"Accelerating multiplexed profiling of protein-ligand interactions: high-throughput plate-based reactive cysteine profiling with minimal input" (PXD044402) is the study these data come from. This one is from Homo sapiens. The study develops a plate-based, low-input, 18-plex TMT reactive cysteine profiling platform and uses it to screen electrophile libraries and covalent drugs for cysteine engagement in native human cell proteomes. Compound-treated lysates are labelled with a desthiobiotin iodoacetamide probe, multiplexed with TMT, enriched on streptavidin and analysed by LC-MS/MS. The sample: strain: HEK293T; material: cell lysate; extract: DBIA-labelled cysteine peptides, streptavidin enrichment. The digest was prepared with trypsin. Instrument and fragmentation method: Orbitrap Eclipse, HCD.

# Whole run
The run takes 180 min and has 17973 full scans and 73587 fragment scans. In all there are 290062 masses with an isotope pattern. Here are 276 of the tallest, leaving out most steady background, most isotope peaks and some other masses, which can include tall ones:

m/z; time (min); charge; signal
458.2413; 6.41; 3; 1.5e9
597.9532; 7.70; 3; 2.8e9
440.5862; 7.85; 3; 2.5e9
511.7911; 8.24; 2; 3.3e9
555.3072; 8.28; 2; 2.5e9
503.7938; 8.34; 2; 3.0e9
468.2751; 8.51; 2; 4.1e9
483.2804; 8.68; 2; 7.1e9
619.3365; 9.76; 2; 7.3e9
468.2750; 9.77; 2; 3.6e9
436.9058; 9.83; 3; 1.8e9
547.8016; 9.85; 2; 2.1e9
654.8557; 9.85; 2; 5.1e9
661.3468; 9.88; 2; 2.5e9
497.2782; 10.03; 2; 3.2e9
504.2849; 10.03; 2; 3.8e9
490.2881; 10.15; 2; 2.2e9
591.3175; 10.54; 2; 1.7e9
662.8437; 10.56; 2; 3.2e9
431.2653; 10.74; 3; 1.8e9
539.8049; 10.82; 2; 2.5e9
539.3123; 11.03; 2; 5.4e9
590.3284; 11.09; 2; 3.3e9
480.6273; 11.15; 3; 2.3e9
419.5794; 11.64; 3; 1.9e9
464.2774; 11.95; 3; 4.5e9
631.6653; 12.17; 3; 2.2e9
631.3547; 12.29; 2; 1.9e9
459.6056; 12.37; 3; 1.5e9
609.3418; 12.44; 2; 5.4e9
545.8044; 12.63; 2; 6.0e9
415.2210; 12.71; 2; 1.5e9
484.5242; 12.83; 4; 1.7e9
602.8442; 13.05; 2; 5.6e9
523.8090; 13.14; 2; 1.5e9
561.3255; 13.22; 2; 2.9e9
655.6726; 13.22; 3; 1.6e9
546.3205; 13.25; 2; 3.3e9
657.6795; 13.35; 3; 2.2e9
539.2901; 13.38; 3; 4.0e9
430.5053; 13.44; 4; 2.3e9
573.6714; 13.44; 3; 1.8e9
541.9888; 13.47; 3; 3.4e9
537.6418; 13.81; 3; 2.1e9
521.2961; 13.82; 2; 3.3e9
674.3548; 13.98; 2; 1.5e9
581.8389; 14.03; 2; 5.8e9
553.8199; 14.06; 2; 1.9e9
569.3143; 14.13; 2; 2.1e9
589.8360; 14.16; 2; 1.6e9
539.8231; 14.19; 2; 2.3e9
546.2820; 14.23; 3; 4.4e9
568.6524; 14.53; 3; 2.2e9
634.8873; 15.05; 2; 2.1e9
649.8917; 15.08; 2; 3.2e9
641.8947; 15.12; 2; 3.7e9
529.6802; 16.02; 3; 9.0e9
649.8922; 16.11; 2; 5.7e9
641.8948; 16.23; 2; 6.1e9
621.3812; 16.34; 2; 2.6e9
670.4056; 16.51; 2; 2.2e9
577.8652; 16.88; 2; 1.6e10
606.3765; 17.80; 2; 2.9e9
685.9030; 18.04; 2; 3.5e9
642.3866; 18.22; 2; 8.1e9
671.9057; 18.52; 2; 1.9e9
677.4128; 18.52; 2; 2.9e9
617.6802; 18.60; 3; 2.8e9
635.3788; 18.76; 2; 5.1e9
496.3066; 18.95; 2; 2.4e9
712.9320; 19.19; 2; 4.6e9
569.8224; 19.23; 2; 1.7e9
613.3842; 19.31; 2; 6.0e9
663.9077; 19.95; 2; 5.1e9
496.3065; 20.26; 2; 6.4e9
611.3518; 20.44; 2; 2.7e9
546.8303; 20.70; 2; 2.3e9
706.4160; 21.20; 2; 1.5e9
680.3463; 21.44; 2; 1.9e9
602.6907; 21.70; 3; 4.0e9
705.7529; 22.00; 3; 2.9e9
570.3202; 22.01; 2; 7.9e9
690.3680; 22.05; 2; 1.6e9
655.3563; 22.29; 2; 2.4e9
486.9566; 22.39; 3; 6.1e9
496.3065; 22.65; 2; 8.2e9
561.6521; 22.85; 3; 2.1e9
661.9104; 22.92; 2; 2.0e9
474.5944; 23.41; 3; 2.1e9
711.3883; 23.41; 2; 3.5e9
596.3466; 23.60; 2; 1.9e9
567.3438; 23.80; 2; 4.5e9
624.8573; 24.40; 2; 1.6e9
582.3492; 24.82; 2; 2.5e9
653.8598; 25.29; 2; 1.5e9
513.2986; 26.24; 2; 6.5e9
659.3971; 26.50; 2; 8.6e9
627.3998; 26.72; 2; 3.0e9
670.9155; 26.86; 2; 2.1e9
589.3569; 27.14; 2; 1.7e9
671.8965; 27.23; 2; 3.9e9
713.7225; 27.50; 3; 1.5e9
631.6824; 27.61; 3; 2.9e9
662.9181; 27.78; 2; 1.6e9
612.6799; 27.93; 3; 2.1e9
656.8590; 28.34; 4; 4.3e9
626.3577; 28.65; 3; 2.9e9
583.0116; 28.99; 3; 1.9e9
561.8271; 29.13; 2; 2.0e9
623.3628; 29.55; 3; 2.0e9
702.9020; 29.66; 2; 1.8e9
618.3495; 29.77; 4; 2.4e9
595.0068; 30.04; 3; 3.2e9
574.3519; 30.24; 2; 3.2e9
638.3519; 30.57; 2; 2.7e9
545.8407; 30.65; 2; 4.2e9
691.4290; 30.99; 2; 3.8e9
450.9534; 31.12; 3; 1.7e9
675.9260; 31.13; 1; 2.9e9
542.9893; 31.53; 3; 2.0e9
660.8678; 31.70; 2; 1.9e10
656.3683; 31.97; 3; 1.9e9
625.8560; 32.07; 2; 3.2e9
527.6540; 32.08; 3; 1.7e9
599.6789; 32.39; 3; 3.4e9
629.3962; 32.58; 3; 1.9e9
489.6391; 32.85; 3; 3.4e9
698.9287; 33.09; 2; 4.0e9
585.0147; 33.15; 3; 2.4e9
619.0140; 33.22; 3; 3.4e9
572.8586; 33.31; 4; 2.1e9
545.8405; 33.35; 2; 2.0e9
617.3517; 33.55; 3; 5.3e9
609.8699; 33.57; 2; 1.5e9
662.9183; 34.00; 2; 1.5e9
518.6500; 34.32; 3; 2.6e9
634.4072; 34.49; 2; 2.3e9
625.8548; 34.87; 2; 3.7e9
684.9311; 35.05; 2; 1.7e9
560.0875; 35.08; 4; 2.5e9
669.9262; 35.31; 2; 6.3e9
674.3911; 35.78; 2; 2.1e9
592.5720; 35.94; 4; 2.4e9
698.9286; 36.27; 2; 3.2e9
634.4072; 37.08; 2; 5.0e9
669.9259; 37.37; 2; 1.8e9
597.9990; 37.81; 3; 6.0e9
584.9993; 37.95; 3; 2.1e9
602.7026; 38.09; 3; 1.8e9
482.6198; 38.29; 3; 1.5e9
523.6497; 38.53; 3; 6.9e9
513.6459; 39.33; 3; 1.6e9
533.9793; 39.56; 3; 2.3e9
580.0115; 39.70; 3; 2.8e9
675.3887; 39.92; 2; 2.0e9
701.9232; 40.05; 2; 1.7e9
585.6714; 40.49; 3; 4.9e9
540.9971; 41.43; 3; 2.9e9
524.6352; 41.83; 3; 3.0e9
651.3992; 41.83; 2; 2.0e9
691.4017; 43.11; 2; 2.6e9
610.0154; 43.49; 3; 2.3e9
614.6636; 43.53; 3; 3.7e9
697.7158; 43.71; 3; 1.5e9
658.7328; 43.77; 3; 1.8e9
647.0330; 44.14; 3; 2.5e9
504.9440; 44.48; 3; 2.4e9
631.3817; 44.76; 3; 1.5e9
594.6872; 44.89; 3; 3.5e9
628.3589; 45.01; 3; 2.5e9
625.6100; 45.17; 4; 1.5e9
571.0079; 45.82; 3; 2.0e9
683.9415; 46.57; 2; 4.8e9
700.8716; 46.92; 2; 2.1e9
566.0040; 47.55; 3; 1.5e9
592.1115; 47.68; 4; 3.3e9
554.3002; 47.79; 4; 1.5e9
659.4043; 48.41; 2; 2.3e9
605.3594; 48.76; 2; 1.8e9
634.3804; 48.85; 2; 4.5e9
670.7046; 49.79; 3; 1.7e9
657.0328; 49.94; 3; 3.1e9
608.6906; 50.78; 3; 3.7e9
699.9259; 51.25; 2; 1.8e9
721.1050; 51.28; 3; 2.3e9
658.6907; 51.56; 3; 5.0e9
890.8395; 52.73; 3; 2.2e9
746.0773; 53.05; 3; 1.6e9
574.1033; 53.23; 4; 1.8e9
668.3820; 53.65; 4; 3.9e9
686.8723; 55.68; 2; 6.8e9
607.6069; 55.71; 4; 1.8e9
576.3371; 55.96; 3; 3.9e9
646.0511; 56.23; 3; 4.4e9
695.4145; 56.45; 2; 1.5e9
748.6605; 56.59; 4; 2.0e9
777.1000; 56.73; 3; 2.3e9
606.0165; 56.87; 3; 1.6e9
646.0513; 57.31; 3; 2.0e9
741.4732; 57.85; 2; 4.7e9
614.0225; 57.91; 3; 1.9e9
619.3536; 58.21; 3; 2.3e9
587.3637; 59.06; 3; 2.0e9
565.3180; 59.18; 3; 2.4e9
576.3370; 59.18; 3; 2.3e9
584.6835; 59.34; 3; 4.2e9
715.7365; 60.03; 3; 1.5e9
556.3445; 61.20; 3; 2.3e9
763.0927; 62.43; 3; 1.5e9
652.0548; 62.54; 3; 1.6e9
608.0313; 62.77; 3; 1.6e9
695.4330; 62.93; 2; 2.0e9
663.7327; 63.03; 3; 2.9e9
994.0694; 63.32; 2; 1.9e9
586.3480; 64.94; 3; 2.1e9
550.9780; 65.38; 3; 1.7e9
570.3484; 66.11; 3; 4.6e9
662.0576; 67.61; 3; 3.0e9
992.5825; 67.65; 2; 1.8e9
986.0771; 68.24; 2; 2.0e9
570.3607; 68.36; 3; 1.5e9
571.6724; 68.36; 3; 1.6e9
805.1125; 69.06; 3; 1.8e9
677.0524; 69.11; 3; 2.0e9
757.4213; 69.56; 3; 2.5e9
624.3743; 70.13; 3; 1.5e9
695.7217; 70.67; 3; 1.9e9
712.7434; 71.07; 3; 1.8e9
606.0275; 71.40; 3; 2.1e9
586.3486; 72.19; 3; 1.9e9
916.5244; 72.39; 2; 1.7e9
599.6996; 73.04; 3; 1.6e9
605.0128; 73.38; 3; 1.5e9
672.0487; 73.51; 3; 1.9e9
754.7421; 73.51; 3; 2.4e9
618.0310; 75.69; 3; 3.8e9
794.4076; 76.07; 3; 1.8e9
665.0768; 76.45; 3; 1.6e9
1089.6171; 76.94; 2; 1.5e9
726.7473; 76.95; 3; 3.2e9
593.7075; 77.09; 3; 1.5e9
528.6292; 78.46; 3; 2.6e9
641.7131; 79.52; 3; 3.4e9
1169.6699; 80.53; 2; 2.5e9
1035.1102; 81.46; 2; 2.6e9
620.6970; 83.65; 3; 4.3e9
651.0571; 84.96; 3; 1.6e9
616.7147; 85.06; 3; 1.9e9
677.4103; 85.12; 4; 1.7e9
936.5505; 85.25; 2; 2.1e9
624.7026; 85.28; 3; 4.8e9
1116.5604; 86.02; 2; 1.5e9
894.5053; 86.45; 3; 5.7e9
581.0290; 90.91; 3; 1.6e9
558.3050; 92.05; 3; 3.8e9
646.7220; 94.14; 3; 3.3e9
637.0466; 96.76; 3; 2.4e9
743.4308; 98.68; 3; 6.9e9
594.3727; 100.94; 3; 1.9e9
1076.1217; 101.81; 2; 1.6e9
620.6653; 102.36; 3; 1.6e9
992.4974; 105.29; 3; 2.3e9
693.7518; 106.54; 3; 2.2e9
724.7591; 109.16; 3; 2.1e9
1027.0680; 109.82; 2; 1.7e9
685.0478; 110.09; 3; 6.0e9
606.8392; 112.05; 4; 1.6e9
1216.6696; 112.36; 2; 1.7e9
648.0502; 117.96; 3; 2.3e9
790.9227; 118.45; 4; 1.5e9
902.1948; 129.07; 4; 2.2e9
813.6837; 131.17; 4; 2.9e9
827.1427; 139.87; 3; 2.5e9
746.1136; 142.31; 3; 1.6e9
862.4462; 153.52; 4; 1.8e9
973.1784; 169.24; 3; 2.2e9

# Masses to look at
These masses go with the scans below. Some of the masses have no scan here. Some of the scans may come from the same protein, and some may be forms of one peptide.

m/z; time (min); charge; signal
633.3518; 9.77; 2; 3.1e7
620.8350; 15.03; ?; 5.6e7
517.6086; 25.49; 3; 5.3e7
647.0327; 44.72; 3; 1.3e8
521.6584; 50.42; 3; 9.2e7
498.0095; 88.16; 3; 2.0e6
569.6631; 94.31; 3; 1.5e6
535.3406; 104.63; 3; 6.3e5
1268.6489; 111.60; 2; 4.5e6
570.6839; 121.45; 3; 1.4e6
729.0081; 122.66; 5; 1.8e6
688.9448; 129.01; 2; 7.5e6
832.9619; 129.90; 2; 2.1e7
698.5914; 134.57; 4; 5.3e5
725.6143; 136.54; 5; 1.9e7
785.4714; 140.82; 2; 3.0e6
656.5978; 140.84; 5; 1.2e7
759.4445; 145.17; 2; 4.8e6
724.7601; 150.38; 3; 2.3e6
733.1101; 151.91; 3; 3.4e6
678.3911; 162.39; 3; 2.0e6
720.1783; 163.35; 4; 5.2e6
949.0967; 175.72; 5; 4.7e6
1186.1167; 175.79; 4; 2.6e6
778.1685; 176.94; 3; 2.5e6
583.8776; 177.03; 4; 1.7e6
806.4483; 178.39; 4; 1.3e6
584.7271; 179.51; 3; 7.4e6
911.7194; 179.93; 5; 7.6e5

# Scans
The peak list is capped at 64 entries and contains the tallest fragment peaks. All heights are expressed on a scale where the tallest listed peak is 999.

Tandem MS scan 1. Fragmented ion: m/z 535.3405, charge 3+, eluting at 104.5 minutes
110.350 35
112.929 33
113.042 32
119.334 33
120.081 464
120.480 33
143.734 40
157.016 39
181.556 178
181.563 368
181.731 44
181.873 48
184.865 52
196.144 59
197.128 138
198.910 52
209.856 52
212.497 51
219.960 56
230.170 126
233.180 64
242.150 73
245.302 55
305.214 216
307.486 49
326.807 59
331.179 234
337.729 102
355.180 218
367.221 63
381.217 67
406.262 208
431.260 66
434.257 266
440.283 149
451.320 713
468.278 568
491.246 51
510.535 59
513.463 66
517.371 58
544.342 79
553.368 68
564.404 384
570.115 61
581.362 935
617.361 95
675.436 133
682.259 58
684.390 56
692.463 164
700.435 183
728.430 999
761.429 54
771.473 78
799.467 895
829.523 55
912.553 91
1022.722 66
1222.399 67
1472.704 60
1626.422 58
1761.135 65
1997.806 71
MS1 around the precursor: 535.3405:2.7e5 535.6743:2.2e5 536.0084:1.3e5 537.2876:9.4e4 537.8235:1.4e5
Ion assignments: b3 728.43, b2 581.36, b4 799.47, y1 451.32, b1 468.28, immonium F 120.08, y2 564.40, cleaved tag 305.21, a3 700.44, y3 692.46, a1 440.28, y3-NH3 675.44, b5 912.55, a4 771.47, internal LQ 242.15, a2 553.37
Assignment: [+304.2071]-YLFALQLK[+304.2071] (99%)
Protein: FERM, ARHGEF and pleckstrin domain-containing protein 2 (FARP2, O94887)

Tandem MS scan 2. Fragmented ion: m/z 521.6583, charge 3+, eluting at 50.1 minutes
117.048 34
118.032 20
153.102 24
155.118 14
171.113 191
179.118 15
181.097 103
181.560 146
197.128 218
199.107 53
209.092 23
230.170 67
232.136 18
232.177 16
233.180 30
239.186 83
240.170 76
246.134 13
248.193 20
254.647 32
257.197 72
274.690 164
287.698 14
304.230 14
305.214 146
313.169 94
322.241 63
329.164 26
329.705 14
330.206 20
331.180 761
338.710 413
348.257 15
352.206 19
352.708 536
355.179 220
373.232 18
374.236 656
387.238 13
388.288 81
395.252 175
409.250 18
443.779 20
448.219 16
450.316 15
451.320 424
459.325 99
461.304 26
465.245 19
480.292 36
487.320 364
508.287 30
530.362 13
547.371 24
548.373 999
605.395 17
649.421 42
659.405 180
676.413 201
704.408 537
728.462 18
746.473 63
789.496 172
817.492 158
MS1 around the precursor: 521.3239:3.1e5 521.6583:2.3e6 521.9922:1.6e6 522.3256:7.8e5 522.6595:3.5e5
Ion assignments: y2 548.37, y1 451.32, y2++ 274.69, b4 817.49, cleaved tag 305.21, y4 746.47, y3 649.42, b4++ 409.25, y4-H2O 728.46, y2-H2O 530.36
Assignment: [+304.2071]-NLERPTPK[+304.2071] (25%) or another sequence or form (75%)
Protein: Protein tyrosine phosphatase domain-containing protein 1 (PTPDC1, A2A3K4), if the peptide is right

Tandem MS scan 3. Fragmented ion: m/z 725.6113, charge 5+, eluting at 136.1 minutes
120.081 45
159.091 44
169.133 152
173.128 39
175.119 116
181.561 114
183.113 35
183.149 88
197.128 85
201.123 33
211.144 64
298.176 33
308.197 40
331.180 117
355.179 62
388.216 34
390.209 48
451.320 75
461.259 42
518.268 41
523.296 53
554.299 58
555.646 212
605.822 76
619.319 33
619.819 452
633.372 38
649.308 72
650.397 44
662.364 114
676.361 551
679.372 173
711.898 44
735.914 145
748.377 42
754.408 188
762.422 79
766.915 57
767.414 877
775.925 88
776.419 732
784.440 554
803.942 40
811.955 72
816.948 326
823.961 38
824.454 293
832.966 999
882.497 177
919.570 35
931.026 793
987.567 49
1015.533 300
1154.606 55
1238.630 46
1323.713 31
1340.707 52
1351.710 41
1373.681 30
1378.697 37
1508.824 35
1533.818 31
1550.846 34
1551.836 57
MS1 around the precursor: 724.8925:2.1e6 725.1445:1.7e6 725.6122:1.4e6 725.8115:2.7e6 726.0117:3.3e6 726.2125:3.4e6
Ion assignments: y16++ 832.97, b10-H2O++ 767.41, b13++ 931.03, b10++ 776.42, y15++ 784.44, b8++ 676.36, b7++ 619.82, b11-H2O++ 816.95, y10 1015.53, y16-NH3++ 824.45, y16+++ 555.65, b12++ 882.50, y13++ 679.37, internal PV-CO 169.13, y14++ 735.91, y1 175.12, y15-NH3++ 775.93, internal LP-CO 183.15, internal PV 197.13, y6 649.31, internal LP 211.14, b6++ 554.30, b10 1551.84, y11-NH3 1154.61, y15+++ 523.30, y13-NH3 1340.71, y19++ 987.57, y4 390.21, b7 1238.63, immonium W 159.09, internal PPLSVR 650.40, b5++ 461.26, y7 748.38, y5 518.27, b8 1351.71, internal PPL 308.20, internal VT-CO 173.13, y16-H2O++ 823.96, internal VT-H2O 183.11, y15-NH3 1550.85, internal PLS 298.18, internal VT 201.12, a8 1323.71, b10-H2O 1533.82
Assignment: [+304.2071]-YARPEWMIVTVLPVPPLSVRPAVVMQGSAR (98%)
Protein: DNA-directed RNA polymerase II subunit RPB1 (POLR2A, P24928)

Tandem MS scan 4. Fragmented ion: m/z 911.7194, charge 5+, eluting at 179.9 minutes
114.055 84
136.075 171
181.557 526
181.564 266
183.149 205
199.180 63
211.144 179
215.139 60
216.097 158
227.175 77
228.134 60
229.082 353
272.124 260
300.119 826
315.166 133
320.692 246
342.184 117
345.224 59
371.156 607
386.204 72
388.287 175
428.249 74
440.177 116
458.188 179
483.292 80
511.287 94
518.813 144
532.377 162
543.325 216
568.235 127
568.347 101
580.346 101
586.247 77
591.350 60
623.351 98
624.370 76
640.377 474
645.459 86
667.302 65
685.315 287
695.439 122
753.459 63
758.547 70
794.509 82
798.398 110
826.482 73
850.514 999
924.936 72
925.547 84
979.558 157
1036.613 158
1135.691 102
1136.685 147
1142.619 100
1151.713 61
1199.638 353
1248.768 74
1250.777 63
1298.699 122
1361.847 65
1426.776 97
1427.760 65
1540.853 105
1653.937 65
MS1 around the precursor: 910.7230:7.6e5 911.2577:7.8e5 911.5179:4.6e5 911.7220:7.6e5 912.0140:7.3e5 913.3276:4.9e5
Ion assignments: y8 850.51, b3 300.12, b4 371.16, y6 640.38, b2 229.08, y11 1199.64, b7 685.32, a3 272.12, y6++ 320.69, y5 543.33, internal PL-CO 183.15, internal PL 211.14, b5 458.19, immonium Y 136.08, internal VK[+304.2071] 532.38, internal PLMYVK[+304.2071] 1036.61, internal SQ 216.10, y9 979.56, internal SQV 315.17, b6-H2O 568.24, y12 1298.70, internal YVK[+304.2071] 695.44, internal PLM 342.18, b5-H2O 440.18, b8 798.40, y10 1142.62, y6-NH3 623.35, y13 1426.78, internal K[+304.2071]VL 645.46, b1 114.06, internal YVK[+304.2071]V 794.51, internal LL 227.18, b6 586.25, internal SQVL 428.25, internal MYVK[+304.2071] 826.48, internal ASQV 386.20, internal K[+304.2071]VLI 758.55, b7-H2O 667.30, internal LL-CO 199.18, y7 753.46, internal LT 215.14, internal QV 228.13, y3 345.22
Assignment: [+42.0106]-ADAASQVLLGSGLTILSQPLMYVK[+304.2071]VLIQVGYEPLPPTIGR (90%)
Protein: Mitochondrial carrier homolog 2 (MTCH2, Q9Y6C9)

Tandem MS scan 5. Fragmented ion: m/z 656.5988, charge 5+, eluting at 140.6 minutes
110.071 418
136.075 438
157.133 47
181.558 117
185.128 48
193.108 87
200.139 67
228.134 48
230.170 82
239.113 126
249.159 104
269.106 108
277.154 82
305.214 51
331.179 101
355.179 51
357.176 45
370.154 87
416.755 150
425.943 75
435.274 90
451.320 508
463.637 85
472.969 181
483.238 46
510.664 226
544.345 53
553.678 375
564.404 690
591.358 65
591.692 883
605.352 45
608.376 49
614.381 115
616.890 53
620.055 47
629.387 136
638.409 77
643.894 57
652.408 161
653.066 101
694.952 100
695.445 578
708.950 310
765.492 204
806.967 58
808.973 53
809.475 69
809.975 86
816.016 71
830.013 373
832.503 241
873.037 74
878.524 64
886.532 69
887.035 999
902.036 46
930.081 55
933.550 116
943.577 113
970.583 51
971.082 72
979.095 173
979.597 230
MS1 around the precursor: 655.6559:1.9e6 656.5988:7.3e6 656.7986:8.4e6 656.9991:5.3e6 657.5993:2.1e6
Ion assignments: b10++ 887.04, b10+++ 591.69, y2 564.40, y3 695.45, y1 451.32, immonium Y 136.08, immonium H 110.07, b9+++ 553.68, b9++ 830.01, b7++ 708.95, y4 832.50, b12++ 13C 979.60, b8+++ 510.66, b8++ 765.49, b7+++ 472.97, b12++ 979.10, b6++ 652.41, y4++ 416.76, b11+++ 629.39, internal TH 239.11, y5 933.55, b11++ 943.58, internal HM 269.11, internal LY-CO 249.16, b12+++ 653.07, b6+++ 435.27, internal THM 370.15, internal LY 277.15, b12-NH3++ 13C 971.08, internal NI-CO 200.14, b10-NH3++ 878.52, b6-NH3++ 643.89, b5++ 616.89, b4-NH3++ 544.35, b12-NH3++ 970.58, cleaved tag 305.21, b5-NH3++ 608.38, internal NI 228.13, internal AL 185.13, internal AL-CO 157.13, internal LTHM 483.24, internal LEN 357.18, y7++ 605.35
Assignment: [+304.2071]-K[+304.2071]RPNQALLENIALYLTHMLK[+304.2071] (99%)
Protein: Cysteine--tRNA ligase, cytoplasmic (CARS1, P49589)

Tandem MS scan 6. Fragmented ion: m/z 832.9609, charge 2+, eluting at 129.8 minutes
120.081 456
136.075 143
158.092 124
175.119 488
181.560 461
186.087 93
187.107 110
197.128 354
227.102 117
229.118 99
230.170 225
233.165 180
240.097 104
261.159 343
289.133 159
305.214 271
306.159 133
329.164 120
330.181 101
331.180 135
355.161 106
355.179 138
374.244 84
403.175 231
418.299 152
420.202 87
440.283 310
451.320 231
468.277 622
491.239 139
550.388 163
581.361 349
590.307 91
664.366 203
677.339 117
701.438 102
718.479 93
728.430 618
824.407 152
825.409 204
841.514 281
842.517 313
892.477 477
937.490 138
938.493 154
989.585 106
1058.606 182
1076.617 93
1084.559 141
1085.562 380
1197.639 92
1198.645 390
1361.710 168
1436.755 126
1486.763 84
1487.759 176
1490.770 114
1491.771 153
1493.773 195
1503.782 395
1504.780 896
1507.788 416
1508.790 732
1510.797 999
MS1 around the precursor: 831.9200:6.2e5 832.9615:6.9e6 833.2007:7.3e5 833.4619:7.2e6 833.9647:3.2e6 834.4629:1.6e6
Ion assignments: b1 468.28, b3 728.43, y1 175.12, immonium F 120.08, b2 581.36, a1 440.28, b4 841.51, cleaved tag 305.21, y3-NH3 403.18, y2-NH3 289.13, y8 13C 938.49, y7 824.41, immonium Y 136.08, y9 1084.56, y4 491.24, y8 937.49, y2 306.16, y1-NH3 158.09, y6 677.34, y10 1197.64, y5 590.31, y3 420.20, internal LFI 374.24
Assignment: [+304.2071]-YLFIFSVANMR (99%)
Protein: mRNA turnover protein 4 homolog (MRTO4, Q9UKD2)

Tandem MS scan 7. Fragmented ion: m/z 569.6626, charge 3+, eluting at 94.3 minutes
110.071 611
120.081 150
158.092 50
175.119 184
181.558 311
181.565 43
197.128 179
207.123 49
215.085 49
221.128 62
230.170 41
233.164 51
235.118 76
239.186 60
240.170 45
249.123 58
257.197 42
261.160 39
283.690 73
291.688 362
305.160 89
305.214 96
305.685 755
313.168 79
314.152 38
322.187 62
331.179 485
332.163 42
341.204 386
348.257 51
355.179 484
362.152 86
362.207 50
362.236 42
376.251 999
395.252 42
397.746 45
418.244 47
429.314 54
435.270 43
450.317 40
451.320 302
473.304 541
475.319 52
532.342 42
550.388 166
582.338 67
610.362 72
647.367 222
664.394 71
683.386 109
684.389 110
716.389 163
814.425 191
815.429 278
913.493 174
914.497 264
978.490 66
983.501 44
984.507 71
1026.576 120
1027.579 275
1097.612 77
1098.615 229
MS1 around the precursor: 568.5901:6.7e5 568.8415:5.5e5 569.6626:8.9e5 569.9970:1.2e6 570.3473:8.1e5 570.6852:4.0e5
Ion assignments: b1 376.25, b3++ 305.69, immonium H 110.07, b2 473.30, b4++ 341.20, y6 814.43, y1 175.12, y7 913.49, immonium F 120.08, y8 1026.58, b10-H2O++ 684.39, y5 683.39, cleaved tag 305.21, y2-NH3 305.16, y9 1097.61, internal PH 235.12, b3 610.36, y4 582.34, y2 322.19, internal TF-CO 221.13, internal TF 249.12, internal FL-CO 233.16, a1 348.26, y1-NH3 158.09, internal TFL 362.21, internal PH-CO 207.12, y3-NH3 418.24, b5++ 397.75, y3 435.27, internal VMT 332.16, internal FL 261.16, internal VMT-H2O 314.15
Assignment: [+304.2071]-APHALVMTFLFR (99%)
Protein: Peroxisomal membrane protein 4 (PXMP4, Q9Y6I8)

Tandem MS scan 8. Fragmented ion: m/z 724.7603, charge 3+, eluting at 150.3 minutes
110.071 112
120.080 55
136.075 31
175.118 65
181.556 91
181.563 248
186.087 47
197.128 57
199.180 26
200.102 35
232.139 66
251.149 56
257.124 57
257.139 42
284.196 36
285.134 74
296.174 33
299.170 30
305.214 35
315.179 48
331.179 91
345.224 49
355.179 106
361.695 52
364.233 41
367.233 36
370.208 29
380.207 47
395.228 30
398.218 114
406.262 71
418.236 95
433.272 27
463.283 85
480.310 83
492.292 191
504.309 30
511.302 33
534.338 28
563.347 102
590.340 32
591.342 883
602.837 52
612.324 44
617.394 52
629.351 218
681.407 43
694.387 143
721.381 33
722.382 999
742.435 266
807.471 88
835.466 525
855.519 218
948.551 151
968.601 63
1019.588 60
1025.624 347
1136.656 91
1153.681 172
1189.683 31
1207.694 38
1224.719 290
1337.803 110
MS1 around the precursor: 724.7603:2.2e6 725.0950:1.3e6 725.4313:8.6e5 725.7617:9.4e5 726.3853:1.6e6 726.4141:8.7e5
Ion assignments: b4 722.38, b3 591.34, b5 835.47, y9 1025.62, y11 1224.72, y6 742.44, y7 855.52, y5 629.35, y4 492.29, y10 1153.68, b6 948.55, a4 694.39, internal LHF 398.22, immonium H 110.07, y12 1337.80, a3 563.35, y10-NH3 1136.66, a5 807.47, b2 463.28, internal HF 285.13, b1 406.26, y2 232.14, y1 175.12, y8 968.60, b7 1019.59, internal AQG 257.12, internal LH 251.15, immonium F 120.08, y3 345.22, y5++ 315.18, internal GQ 186.09, y5-NH3 612.32, internal HF-CO 257.14, internal ILH 364.23, y11-NH3 1207.69, internal GLI 284.20, cleaved tag 305.21, internal AQ 200.10, internal ILHF 511.30, internal QGL 299.17, internal LAQG 370.21
Assignment: [+304.2071]-TGQMLLAQGLILHFLGR (99%)
Protein: Cysteine protease ATG4C (ATG4C, Q96DT6)

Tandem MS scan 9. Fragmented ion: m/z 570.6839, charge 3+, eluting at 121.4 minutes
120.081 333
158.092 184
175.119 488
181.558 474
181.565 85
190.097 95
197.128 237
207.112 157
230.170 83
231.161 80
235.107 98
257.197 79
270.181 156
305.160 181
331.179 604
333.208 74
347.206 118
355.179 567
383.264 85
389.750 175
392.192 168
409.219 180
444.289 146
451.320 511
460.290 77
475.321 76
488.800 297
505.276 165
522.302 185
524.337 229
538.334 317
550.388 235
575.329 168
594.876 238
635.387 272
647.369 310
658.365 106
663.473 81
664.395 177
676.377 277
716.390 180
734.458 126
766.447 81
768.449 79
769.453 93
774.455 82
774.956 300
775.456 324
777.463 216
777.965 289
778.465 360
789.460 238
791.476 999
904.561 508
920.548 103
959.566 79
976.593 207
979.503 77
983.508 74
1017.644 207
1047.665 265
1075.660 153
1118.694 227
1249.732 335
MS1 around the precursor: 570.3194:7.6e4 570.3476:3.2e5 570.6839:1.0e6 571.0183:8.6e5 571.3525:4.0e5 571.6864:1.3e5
Ion assignments: y7 791.48, y8 904.56, y1 175.12, y11 1249.73, immonium F 120.08, b7++ 538.33, b6++ 488.80, b3-NH3 676.38, y5 635.39, a7 1047.67, b8++ 594.88, b4-NH3 789.46, y10 1118.69, y9 1017.64, b6 976.59, y4 522.30, y1-NH3 158.09, y2-NH3 305.16, y3 409.22, y3-NH3 392.19, b2-NH3 575.33, y4-NH3 505.28, internal SF-CO 207.11, internal IGV 270.18, b7 1075.66, y6 734.46, b3++ 347.21, internal SF 235.11, internal IIGV 383.26, y7-NH3 774.46, b1++ 231.16, b6-NH3 959.57, b5++ 460.29
Assignment: [+304.2071]-RMTIIGVILSFR (99%)
Protein: Nck-associated protein 1 (NCKAP1, Q9Y2A7) (or a close relative)

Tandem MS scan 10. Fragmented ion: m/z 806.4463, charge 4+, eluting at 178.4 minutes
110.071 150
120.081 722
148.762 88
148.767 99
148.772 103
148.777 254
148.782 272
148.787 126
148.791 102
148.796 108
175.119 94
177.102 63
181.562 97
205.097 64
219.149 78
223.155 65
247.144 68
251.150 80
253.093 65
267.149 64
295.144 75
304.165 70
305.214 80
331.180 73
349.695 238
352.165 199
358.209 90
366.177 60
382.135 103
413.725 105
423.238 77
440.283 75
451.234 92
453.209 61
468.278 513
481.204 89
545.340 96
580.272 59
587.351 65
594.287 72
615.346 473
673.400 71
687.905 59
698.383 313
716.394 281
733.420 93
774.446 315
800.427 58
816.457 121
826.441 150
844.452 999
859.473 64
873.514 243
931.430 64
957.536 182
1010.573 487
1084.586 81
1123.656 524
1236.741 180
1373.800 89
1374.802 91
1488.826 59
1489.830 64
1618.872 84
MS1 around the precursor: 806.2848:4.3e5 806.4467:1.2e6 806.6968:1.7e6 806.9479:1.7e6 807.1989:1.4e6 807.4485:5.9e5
Ion assignments: b4 844.45, immonium F 120.08, y10 1123.66, b1 468.28, y9 1010.57, b2 615.35, y7 774.45, b3-H2O 698.38, b3 716.39, y8 873.51, internal GFF 352.17, b5 957.54, y11 1236.74, immonium H 110.07, b4-H2O 826.44, a4 816.46, internal EDH 382.14, y5 545.34, y1 175.12, internal VGFF 451.23, y12 13C 1374.80, y3-NH3 358.21, internal VEDH 481.20, y12 1373.80, internal HI 251.15, cleaved tag 305.21, internal FV-CO 219.15, internal FF 295.14, a1 440.28, y6 673.40, internal VGF 304.17, internal FV 247.14, internal DH 253.09, internal HI-CO 223.16, a2 587.35, internal GF 205.10, y13 13C 1489.83, internal FF-CO 267.15, internal GF-CO 177.10, internal DHI 366.18, y13 1488.83, y14-H2O++ 800.43
Assignment: [+304.2071]-YFTQIVGFFVVEDHILHVTQGLVTR (99%)
Protein: Exocyst complex component 6 (EXOC6, Q8TAG9)

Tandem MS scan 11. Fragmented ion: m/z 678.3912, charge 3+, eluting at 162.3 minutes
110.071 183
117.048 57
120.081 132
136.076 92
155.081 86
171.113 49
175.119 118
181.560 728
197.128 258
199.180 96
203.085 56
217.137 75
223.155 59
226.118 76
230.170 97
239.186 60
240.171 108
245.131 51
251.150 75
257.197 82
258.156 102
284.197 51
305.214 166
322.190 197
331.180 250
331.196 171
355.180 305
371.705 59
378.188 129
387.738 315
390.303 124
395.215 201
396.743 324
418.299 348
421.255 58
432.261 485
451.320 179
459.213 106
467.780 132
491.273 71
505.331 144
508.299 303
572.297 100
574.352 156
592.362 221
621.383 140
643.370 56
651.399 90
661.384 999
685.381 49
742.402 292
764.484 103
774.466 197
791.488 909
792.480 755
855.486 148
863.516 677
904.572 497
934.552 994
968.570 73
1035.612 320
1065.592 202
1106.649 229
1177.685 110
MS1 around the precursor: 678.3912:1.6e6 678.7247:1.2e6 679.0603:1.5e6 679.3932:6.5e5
Ion assignments: b4-H2O 661.38, b7 934.55, y7-CH4SO 791.49, b5 792.48, b6 863.52, y8-CH4SO 904.57, b1 418.30, y9-CH4SO 1035.61, y4-CH4SO 508.30, y6 742.40, y10-CH4SO 1106.65, b3 592.36, b8 1065.59, y3-CH4SO 395.22, b5-H2O 774.47, immonium H 110.07, cleaved tag 305.21, b3-H2O 574.35, y7 855.49, b2 505.33, y5-CH4SO 621.38, a1 390.30, y1 175.12, y11-CH4SO 1177.69, y3 459.21, a5 764.48, y2-CH4SO 258.16, y4 572.30, internal LH 251.15, internal ML-CO 217.14, y8 968.57, y6++ 371.71, internal LH-CO 223.16, internal GILH 421.26, internal AM 203.09, internal ML 245.13, internal LIG 284.20, internal IG 171.11, y5 685.38
Assignment: [+304.2071]-LSSSLAAMLIGILHM[+15.9949]R (99%)
Protein: Testis-expressed protein 10 (TEX10, Q9NXF1)

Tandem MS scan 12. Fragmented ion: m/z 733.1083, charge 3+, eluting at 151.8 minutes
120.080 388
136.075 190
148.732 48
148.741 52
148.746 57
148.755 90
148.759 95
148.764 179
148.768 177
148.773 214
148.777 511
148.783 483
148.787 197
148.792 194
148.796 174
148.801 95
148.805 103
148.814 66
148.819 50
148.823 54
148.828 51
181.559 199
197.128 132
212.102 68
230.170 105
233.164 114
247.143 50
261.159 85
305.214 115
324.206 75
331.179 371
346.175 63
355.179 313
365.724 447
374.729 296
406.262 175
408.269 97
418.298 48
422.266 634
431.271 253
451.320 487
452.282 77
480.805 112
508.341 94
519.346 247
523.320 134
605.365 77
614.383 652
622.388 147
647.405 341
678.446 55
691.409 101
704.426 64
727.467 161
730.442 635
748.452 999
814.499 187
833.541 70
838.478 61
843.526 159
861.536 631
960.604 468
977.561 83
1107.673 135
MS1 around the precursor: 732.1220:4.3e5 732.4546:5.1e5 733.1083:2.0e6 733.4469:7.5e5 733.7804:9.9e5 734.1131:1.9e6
Ion assignments: b4 748.45, y2 614.38, b4-H2O 730.44, b5 861.54, y1 451.32, b6 960.60, immonium F 120.08, b3 647.41, b2 519.35, immonium Y 136.08, y4 814.50, b1 406.26, y3 727.47, b5-H2O 843.53, b7 1107.67, cleaved tag 305.21, internal FL-CO 233.16, internal FL 261.16, y5 977.56, a5 833.54, internal VF 247.14
Assignment: [+304.2071]-TIQTIVFLYSLYK[+304.2071] (99%)
Protein: Chromodomain-helicase-DNA-binding protein 3 (CHD3, Q12873)

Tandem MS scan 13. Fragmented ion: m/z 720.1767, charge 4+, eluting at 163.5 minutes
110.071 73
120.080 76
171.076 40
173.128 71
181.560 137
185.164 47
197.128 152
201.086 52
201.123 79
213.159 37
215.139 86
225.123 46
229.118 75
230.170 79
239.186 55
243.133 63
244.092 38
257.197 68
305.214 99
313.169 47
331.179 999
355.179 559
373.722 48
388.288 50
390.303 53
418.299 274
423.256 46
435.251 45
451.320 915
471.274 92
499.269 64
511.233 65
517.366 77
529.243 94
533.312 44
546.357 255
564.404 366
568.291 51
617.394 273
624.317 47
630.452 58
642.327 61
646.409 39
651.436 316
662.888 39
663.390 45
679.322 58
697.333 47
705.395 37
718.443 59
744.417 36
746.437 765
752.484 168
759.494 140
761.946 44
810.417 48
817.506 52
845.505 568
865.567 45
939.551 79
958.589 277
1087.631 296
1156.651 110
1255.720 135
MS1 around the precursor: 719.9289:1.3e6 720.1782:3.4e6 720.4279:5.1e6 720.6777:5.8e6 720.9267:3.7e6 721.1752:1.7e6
Ion assignments: none made
Assignment: no confident match

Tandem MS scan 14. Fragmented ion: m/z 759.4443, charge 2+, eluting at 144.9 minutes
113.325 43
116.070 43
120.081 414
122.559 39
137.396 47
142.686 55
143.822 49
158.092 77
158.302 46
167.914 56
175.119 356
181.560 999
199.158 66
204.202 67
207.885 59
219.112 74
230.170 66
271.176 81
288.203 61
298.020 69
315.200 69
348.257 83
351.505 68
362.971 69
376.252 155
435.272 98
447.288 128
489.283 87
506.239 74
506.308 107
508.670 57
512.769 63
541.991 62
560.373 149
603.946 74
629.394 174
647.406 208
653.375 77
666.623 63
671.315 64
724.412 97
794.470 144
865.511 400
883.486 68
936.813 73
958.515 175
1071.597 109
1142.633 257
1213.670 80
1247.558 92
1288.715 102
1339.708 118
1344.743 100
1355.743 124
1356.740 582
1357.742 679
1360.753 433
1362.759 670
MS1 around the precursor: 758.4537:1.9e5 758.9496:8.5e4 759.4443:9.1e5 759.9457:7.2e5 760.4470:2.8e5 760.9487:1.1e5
Ion assignments: immonium F 120.08, b6 865.51, y1 175.12, y10 1142.63, b4 647.41, y8 958.52, b4-H2O 629.39, b1 376.25, b3 560.37, b5 794.47, b2 447.29, y9 1071.60, y4 506.31, y3 435.27, y6 724.41, y4-NH3 489.28, a1 348.26, y2-NH3 271.18, y5 653.38, y1-NH3 158.09, y2 288.20
Assignment: [+304.2071]-AALSFAFAFLR (99%)
Protein: E3 ubiquitin-protein ligase HERC2 (HERC2, O95714)

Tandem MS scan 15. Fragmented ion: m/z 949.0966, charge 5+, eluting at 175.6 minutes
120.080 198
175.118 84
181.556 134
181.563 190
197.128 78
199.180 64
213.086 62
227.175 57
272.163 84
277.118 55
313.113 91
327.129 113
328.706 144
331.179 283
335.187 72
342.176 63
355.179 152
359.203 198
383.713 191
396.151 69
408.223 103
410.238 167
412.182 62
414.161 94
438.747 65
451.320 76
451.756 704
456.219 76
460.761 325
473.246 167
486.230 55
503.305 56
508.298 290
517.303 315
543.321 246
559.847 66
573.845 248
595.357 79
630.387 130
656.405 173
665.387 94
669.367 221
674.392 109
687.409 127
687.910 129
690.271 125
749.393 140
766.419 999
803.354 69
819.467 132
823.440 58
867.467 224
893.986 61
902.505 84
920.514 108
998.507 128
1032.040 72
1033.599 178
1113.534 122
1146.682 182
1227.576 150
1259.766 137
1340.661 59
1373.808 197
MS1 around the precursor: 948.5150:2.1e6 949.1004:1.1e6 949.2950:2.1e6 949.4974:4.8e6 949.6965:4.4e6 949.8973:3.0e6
Ion assignments: y7 766.42, b5-H2O++ 451.76, b5++ 460.76, b6++ 517.30, b6-H2O++ 508.30, b7++ 573.85, b2 543.32, y8 867.47, y6 669.37, y3 359.20, immonium F 120.08, b9 1373.81, y7++ 383.71, b7 1146.68, b6 1033.60, b3 656.41, y4 473.25, b4++ 410.24, y11 1227.58, b3++ 328.71, y7-NH3 749.39, b8 1259.77, b4 819.47, b8++ 630.39, b9++ 13C 687.91, y9 998.51, b9++ 687.41, internal PDNSFE 690.27, y10 1113.53, internal NPD 327.13, b5 920.51, internal PPVN 408.22, internal PDNS 414.16, b2++ 272.16, b5-H2O 902.51, y1 175.12, internal PV 197.13, y4-NH3 456.22, b15++ 1032.04, y6++ 335.19, internal LI-CO 199.18, y3-NH3 342.18, internal PD 213.09, b13++ 893.99, y12 1340.66, internal LI 227.18, internal FE 277.12
Assignment: [+304.2071]-THLYTLILNPDNSFEILVDQSVVNSGNLLNDMTPPVNPSR (99%)
Protein: Calnexin (CANX, P27824)

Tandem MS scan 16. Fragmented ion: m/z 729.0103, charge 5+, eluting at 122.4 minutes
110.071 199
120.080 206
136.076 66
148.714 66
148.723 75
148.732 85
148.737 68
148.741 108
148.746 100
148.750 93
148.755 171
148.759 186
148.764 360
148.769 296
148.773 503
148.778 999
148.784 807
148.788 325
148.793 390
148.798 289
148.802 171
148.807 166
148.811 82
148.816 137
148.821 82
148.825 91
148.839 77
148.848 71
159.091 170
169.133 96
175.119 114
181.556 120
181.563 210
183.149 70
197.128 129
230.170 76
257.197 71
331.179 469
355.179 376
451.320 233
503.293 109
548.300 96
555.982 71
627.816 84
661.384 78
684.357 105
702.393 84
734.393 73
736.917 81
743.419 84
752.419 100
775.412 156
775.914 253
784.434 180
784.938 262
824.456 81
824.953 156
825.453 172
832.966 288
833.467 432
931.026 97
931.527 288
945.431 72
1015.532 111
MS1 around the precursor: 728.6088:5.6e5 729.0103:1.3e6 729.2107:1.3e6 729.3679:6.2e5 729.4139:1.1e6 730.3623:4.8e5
Ion assignments: y16++ 13C 833.47, y18++ 13C 931.53, y16++ 832.97, y15++ 13C 784.94, b10-H2O++ 13C 775.91, y15++ 784.43, y16-NH3++ 13C2 825.45, immonium W 159.09, y16-NH3++ 13C 824.95, b10-H2O++ 775.41, y1 175.12, y10 1015.53, b8++ 684.36, y18++ 931.03, b7++ 627.82, y16-NH3++ 824.46, immonium Y 136.08
Assignment: [+304.2071]-YARPEWM[+15.9949]IVTVLPVPPLSVRPAVVMQGSAR with an M+1 precursor (60%) or another sequence or form (40%)
Protein: DNA-directed RNA polymerase II subunit RPB1 (POLR2A, P24928), if the peptide is right

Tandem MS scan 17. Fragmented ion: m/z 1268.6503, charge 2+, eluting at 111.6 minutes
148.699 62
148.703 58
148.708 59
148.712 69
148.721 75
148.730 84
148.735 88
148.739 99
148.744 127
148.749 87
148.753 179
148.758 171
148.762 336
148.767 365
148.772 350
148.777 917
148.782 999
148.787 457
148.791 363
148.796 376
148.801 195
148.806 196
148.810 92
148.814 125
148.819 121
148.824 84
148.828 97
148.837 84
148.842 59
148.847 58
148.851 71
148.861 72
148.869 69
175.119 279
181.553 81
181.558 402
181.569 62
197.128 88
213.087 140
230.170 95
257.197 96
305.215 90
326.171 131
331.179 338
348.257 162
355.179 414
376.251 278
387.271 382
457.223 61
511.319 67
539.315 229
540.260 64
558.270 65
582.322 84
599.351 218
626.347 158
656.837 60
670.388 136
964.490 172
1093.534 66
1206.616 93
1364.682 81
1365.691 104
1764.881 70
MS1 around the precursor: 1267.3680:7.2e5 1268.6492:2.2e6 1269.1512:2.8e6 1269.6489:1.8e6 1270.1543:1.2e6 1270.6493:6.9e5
Ion assignments: none made
Assignment: no confident match

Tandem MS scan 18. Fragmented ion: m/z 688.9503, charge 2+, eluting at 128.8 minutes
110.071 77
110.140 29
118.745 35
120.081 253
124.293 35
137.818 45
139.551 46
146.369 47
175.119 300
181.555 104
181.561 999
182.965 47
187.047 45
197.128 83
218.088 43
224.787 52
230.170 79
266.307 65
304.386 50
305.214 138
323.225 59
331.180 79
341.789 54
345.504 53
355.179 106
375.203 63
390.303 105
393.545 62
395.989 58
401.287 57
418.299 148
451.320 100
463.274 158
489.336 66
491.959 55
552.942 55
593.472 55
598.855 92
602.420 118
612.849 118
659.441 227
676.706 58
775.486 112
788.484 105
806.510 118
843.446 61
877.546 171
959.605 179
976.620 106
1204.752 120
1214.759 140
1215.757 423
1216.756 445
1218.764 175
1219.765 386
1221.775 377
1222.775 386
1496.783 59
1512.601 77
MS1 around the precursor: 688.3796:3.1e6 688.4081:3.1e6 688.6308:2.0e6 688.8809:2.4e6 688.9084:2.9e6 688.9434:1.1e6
Ion assignments: y1 175.12, immonium F 120.08, b4 659.44, y9 959.61, b6 877.55, b1 418.30, cleaved tag 305.21, b3 602.42, b5 806.51, y7 775.49, b7 976.62, a1 390.30, b2 489.34, internal GFAV 375.20, y3 401.29
Assignment: [+304.2071]-LAIGFAVLLR (99%)
Protein: Ubiquitin carboxyl-terminal hydrolase 19 (USP19, O94966)

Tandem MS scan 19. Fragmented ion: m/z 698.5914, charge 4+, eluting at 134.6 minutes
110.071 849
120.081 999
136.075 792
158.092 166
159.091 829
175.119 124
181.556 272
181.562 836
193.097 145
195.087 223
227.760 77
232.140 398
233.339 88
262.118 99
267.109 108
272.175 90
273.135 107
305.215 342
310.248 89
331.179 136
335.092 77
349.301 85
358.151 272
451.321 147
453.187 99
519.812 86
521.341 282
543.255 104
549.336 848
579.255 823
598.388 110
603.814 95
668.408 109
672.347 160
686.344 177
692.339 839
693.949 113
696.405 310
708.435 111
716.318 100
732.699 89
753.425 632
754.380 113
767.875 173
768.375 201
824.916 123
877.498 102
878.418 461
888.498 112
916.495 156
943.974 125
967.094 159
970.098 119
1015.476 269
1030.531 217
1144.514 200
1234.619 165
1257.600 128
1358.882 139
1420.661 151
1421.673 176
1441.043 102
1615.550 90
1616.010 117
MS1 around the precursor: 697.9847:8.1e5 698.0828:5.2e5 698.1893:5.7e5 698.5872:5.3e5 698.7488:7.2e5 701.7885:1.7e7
Ion assignments: immonium F 120.08, immonium H 110.07, b2 549.34, y6 692.34, immonium W 159.09, y5 579.26, immonium Y 136.08, b4 753.43, y7 878.42, y2 232.14, cleaved tag 305.22, b3 696.41, a2 521.34, internal GHY 358.15, y8 1015.48, internal GH 195.09, b6 1030.53, b10++ 13C 768.38, y9 1144.51, b9++ 686.34, y11 13C 1421.67, b10++ 767.88, y1-NH3 158.09, b8 1234.62, b5 916.50, y11 1420.66, y10 1257.60, y1 175.12, a5 888.50, a3 668.41, internal EH 267.11, internal HYLE 543.26, internal NF 262.12, internal EHW 453.19
Assignment: [+304.2071]-PFFGYNFGHYLEHWLSMEGR (99%)
Protein: Phosphoenolpyruvate carboxykinase [GTP], mitochondrial (PCK2, Q16822)

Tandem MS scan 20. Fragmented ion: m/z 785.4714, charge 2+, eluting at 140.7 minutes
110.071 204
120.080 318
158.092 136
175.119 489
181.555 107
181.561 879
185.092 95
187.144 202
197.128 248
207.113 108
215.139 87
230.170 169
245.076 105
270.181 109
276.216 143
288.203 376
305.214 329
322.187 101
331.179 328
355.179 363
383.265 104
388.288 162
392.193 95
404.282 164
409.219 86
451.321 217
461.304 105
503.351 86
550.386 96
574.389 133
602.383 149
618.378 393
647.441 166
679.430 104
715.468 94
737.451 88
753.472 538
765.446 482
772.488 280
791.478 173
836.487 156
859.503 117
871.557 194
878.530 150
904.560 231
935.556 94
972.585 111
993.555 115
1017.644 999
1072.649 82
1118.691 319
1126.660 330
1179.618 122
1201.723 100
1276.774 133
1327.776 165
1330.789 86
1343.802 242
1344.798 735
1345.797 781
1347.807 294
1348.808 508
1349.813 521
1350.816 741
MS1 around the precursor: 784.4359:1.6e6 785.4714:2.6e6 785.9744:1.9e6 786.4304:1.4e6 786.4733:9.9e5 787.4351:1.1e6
Against scan 9, this peptide measures about 140.10 Da lighter. The peaks in common include scan 9's y1, y3, y7, y8, y9 and y10. Moved by the same mass: that scan's b6 to 836.49 (b5 here), b7 to 935.56 (b6 here).
Ion assignments: y9 1017.64, prec-CH4SO++ 753.47, y1 175.12, cleaved tag 305.21, y10 1118.69, immonium F 120.08, b5-CH4SO 772.49, y8 904.56, b6-CH4SO 871.56, y7 791.48, b5 836.49, b3-CH4SO 602.38, y1-NH3 158.09, internal IGV 270.18, internal IIGV 383.27, y2 322.19, y3-NH3 392.19, b6 935.56, b4-CH4SO 715.47, y3 409.22
Assignment: [+304.2071]-M[+15.9949]TIIGVILSFR (99%)
Protein: Nck-associated protein 1 (NCKAP1, Q9Y2A7) (or a close relative)

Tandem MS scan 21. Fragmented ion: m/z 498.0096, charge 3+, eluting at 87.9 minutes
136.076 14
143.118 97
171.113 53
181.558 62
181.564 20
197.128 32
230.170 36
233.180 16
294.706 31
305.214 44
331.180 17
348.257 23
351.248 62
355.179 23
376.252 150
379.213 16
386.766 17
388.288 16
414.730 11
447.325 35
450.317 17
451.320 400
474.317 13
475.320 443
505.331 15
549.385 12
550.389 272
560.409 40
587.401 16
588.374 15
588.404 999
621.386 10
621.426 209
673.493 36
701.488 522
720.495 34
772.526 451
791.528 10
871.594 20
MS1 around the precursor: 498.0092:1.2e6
Ion assignments: b3 588.40, b4 701.49, b5 772.53, b2 475.32, y1 451.32, y2 550.39, y3 621.43, b1 376.25, internal AV-CO 143.12, internal AV 171.11, cleaved tag 305.21, a3 560.41, a4 673.49, a2 447.33, y4 720.50, a1 348.26, b6 871.59, y5 791.53
Assignment: [+304.2071]-AVLLAVAVK[+304.2071] (99%)
Protein: Proteasome assembly chaperone 3 (PSMG3, Q9BT73)

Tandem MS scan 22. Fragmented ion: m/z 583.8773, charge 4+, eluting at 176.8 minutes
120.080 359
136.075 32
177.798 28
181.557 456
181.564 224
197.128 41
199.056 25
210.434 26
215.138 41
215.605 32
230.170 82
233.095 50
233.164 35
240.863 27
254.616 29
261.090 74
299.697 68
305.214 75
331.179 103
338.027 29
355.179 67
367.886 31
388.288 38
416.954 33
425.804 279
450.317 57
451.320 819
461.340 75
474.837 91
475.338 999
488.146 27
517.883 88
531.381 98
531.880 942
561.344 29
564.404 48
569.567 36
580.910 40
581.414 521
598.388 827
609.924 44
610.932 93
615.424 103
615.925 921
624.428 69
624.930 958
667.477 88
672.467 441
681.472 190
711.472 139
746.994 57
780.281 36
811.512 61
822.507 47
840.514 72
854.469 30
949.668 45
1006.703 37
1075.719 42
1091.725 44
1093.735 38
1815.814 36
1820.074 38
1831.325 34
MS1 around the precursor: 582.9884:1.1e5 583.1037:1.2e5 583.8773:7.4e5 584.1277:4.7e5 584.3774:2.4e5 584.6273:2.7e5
Ion assignments: b3++ 475.34, b6++ 624.93, b4++ 531.88, b6-H2O++ 615.93, y2 598.39, y1 451.32, b5++ 581.41, b7-H2O++ 672.47, immonium F 120.08, b2++ 425.80, b7++ 681.47, y3 711.47, cleaved tag 305.21, internal ME 261.09, y4 840.51, y2++ 299.70, b9++ 811.51, b8++ 746.99, internal ME-CO 233.10, y4-H2O 822.51, b3 949.67
Assignment: [+304.2071]-K[+304.2071]LVIVSLMELFK[+304.2071] (99%)
Protein: Nucleolar complex protein 3 homolog (NOC3L, Q8WTT2)

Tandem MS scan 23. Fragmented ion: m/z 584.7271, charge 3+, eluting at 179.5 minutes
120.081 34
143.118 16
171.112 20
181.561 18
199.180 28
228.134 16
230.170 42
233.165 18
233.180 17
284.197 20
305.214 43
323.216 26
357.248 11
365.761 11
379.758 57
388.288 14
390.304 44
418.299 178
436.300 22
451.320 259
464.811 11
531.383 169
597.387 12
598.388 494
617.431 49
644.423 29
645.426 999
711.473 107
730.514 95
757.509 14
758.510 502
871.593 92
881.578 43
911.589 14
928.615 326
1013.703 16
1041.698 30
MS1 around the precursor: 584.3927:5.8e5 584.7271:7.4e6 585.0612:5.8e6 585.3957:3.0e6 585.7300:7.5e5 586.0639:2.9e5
Ion assignments: b3 645.43, b4 758.51, y2 598.39, b6 928.62, y1 451.32, b1 418.30, b2 531.38, y3 711.47, a4 730.51, b5 871.59, a3 617.43, a1 390.30, y5 881.58, cleaved tag 305.21, immonium F 120.08, b7 1041.70, internal LG 171.11, internal ILG 284.20, a7 1013.70, internal LN 228.13, internal LG-CO 143.12, b6-NH3 911.59
Assignment: [+304.2071]-LLNILGLIFK[+304.2071] (99%)
Protein: Condensin complex subunit 1 (NCAPD2, Q15021)

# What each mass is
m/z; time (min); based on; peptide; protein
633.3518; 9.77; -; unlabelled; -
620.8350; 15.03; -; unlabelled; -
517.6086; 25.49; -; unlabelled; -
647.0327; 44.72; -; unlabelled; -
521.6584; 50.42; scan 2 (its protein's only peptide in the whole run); [+304.2071]-NLERPTPK[+304.2071] (only a guess); PTPDC1, if the peptide is right (rests on one peptide)
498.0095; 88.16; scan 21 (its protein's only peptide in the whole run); [+304.2071]-AVLLAVAVK[+304.2071]; PSMG3 (rests on one peptide)
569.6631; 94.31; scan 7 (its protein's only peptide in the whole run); [+304.2071]-APHALVMTFLFR; PXMP4 (rests on one peptide)
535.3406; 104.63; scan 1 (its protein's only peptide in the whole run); [+304.2071]-YLFALQLK[+304.2071]; FARP2 (rests on one peptide)
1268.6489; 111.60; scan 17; unlabelled; -
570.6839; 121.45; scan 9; [+304.2071]-RMTIIGVILSFR; NCKAP1 (or a close relative)
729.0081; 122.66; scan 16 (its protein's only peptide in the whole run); [+304.2071]-YARPEWM[+15.9949]IVTVLPVPPLSVRPAVVMQGSAR with an M+1 precursor (uncertain); POLR2A, if the peptide is right (rests on one peptide)
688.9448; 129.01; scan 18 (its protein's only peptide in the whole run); [+304.2071]-LAIGFAVLLR; USP19 (rests on one peptide)
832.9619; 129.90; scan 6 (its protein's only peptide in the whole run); [+304.2071]-YLFIFSVANMR; MRTO4 (rests on one peptide)
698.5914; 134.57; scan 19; [+304.2071]-PFFGYNFGHYLEHWLSMEGR; PCK2
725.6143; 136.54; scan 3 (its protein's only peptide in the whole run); [+304.2071]-YARPEWMIVTVLPVPPLSVRPAVVMQGSAR; POLR2A (rests on one peptide)
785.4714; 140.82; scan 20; [+304.2071]-M[+15.9949]TIIGVILSFR; NCKAP1 (or a close relative)
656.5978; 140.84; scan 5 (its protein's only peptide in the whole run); [+304.2071]-K[+304.2071]RPNQALLENIALYLTHMLK[+304.2071]; CARS1 (rests on one peptide)
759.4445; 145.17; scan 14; [+304.2071]-AALSFAFAFLR; HERC2
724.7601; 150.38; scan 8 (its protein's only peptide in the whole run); [+304.2071]-TGQMLLAQGLILHFLGR; ATG4C (rests on one peptide)
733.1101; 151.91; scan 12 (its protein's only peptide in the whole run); [+304.2071]-TIQTIVFLYSLYK[+304.2071]; CHD3 (rests on one peptide)
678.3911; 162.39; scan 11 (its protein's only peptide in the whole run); [+304.2071]-LSSSLAAMLIGILHM[+15.9949]R; TEX10 (rests on one peptide)
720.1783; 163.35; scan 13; unlabelled; -
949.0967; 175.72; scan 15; [+304.2071]-THLYTLILNPDNSFEILVDQSVVNSGNLLNDMTPPVNPSR; CANX
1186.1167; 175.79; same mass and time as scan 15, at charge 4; [+304.2071]-THLYTLILNPDNSFEILVDQSVVNSGNLLNDMTPPVNPSR; CANX
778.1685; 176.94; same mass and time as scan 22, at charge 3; [+304.2071]-K[+304.2071]LVIVSLMELFK[+304.2071]; NOC3L
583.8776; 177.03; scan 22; [+304.2071]-K[+304.2071]LVIVSLMELFK[+304.2071]; NOC3L
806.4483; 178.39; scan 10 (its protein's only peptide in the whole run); [+304.2071]-YFTQIVGFFVVEDHILHVTQGLVTR; EXOC6 (rests on one peptide)
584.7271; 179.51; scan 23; [+304.2071]-LLNILGLIFK[+304.2071]; NCAPD2
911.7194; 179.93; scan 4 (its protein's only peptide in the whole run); [+42.0106]-ADAASQVLLGSGLTILSQPLMYVK[+304.2071]VLIQVGYEPLPPTIGR; MTCH2 (rests on one peptide)

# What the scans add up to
- Scans 9 and 20: 2 peptides of Nck-associated protein 1 (NCKAP1, Q9Y2A7). These scans cover residues 906-917 of its 1128 residues. Each could also come from a close relative.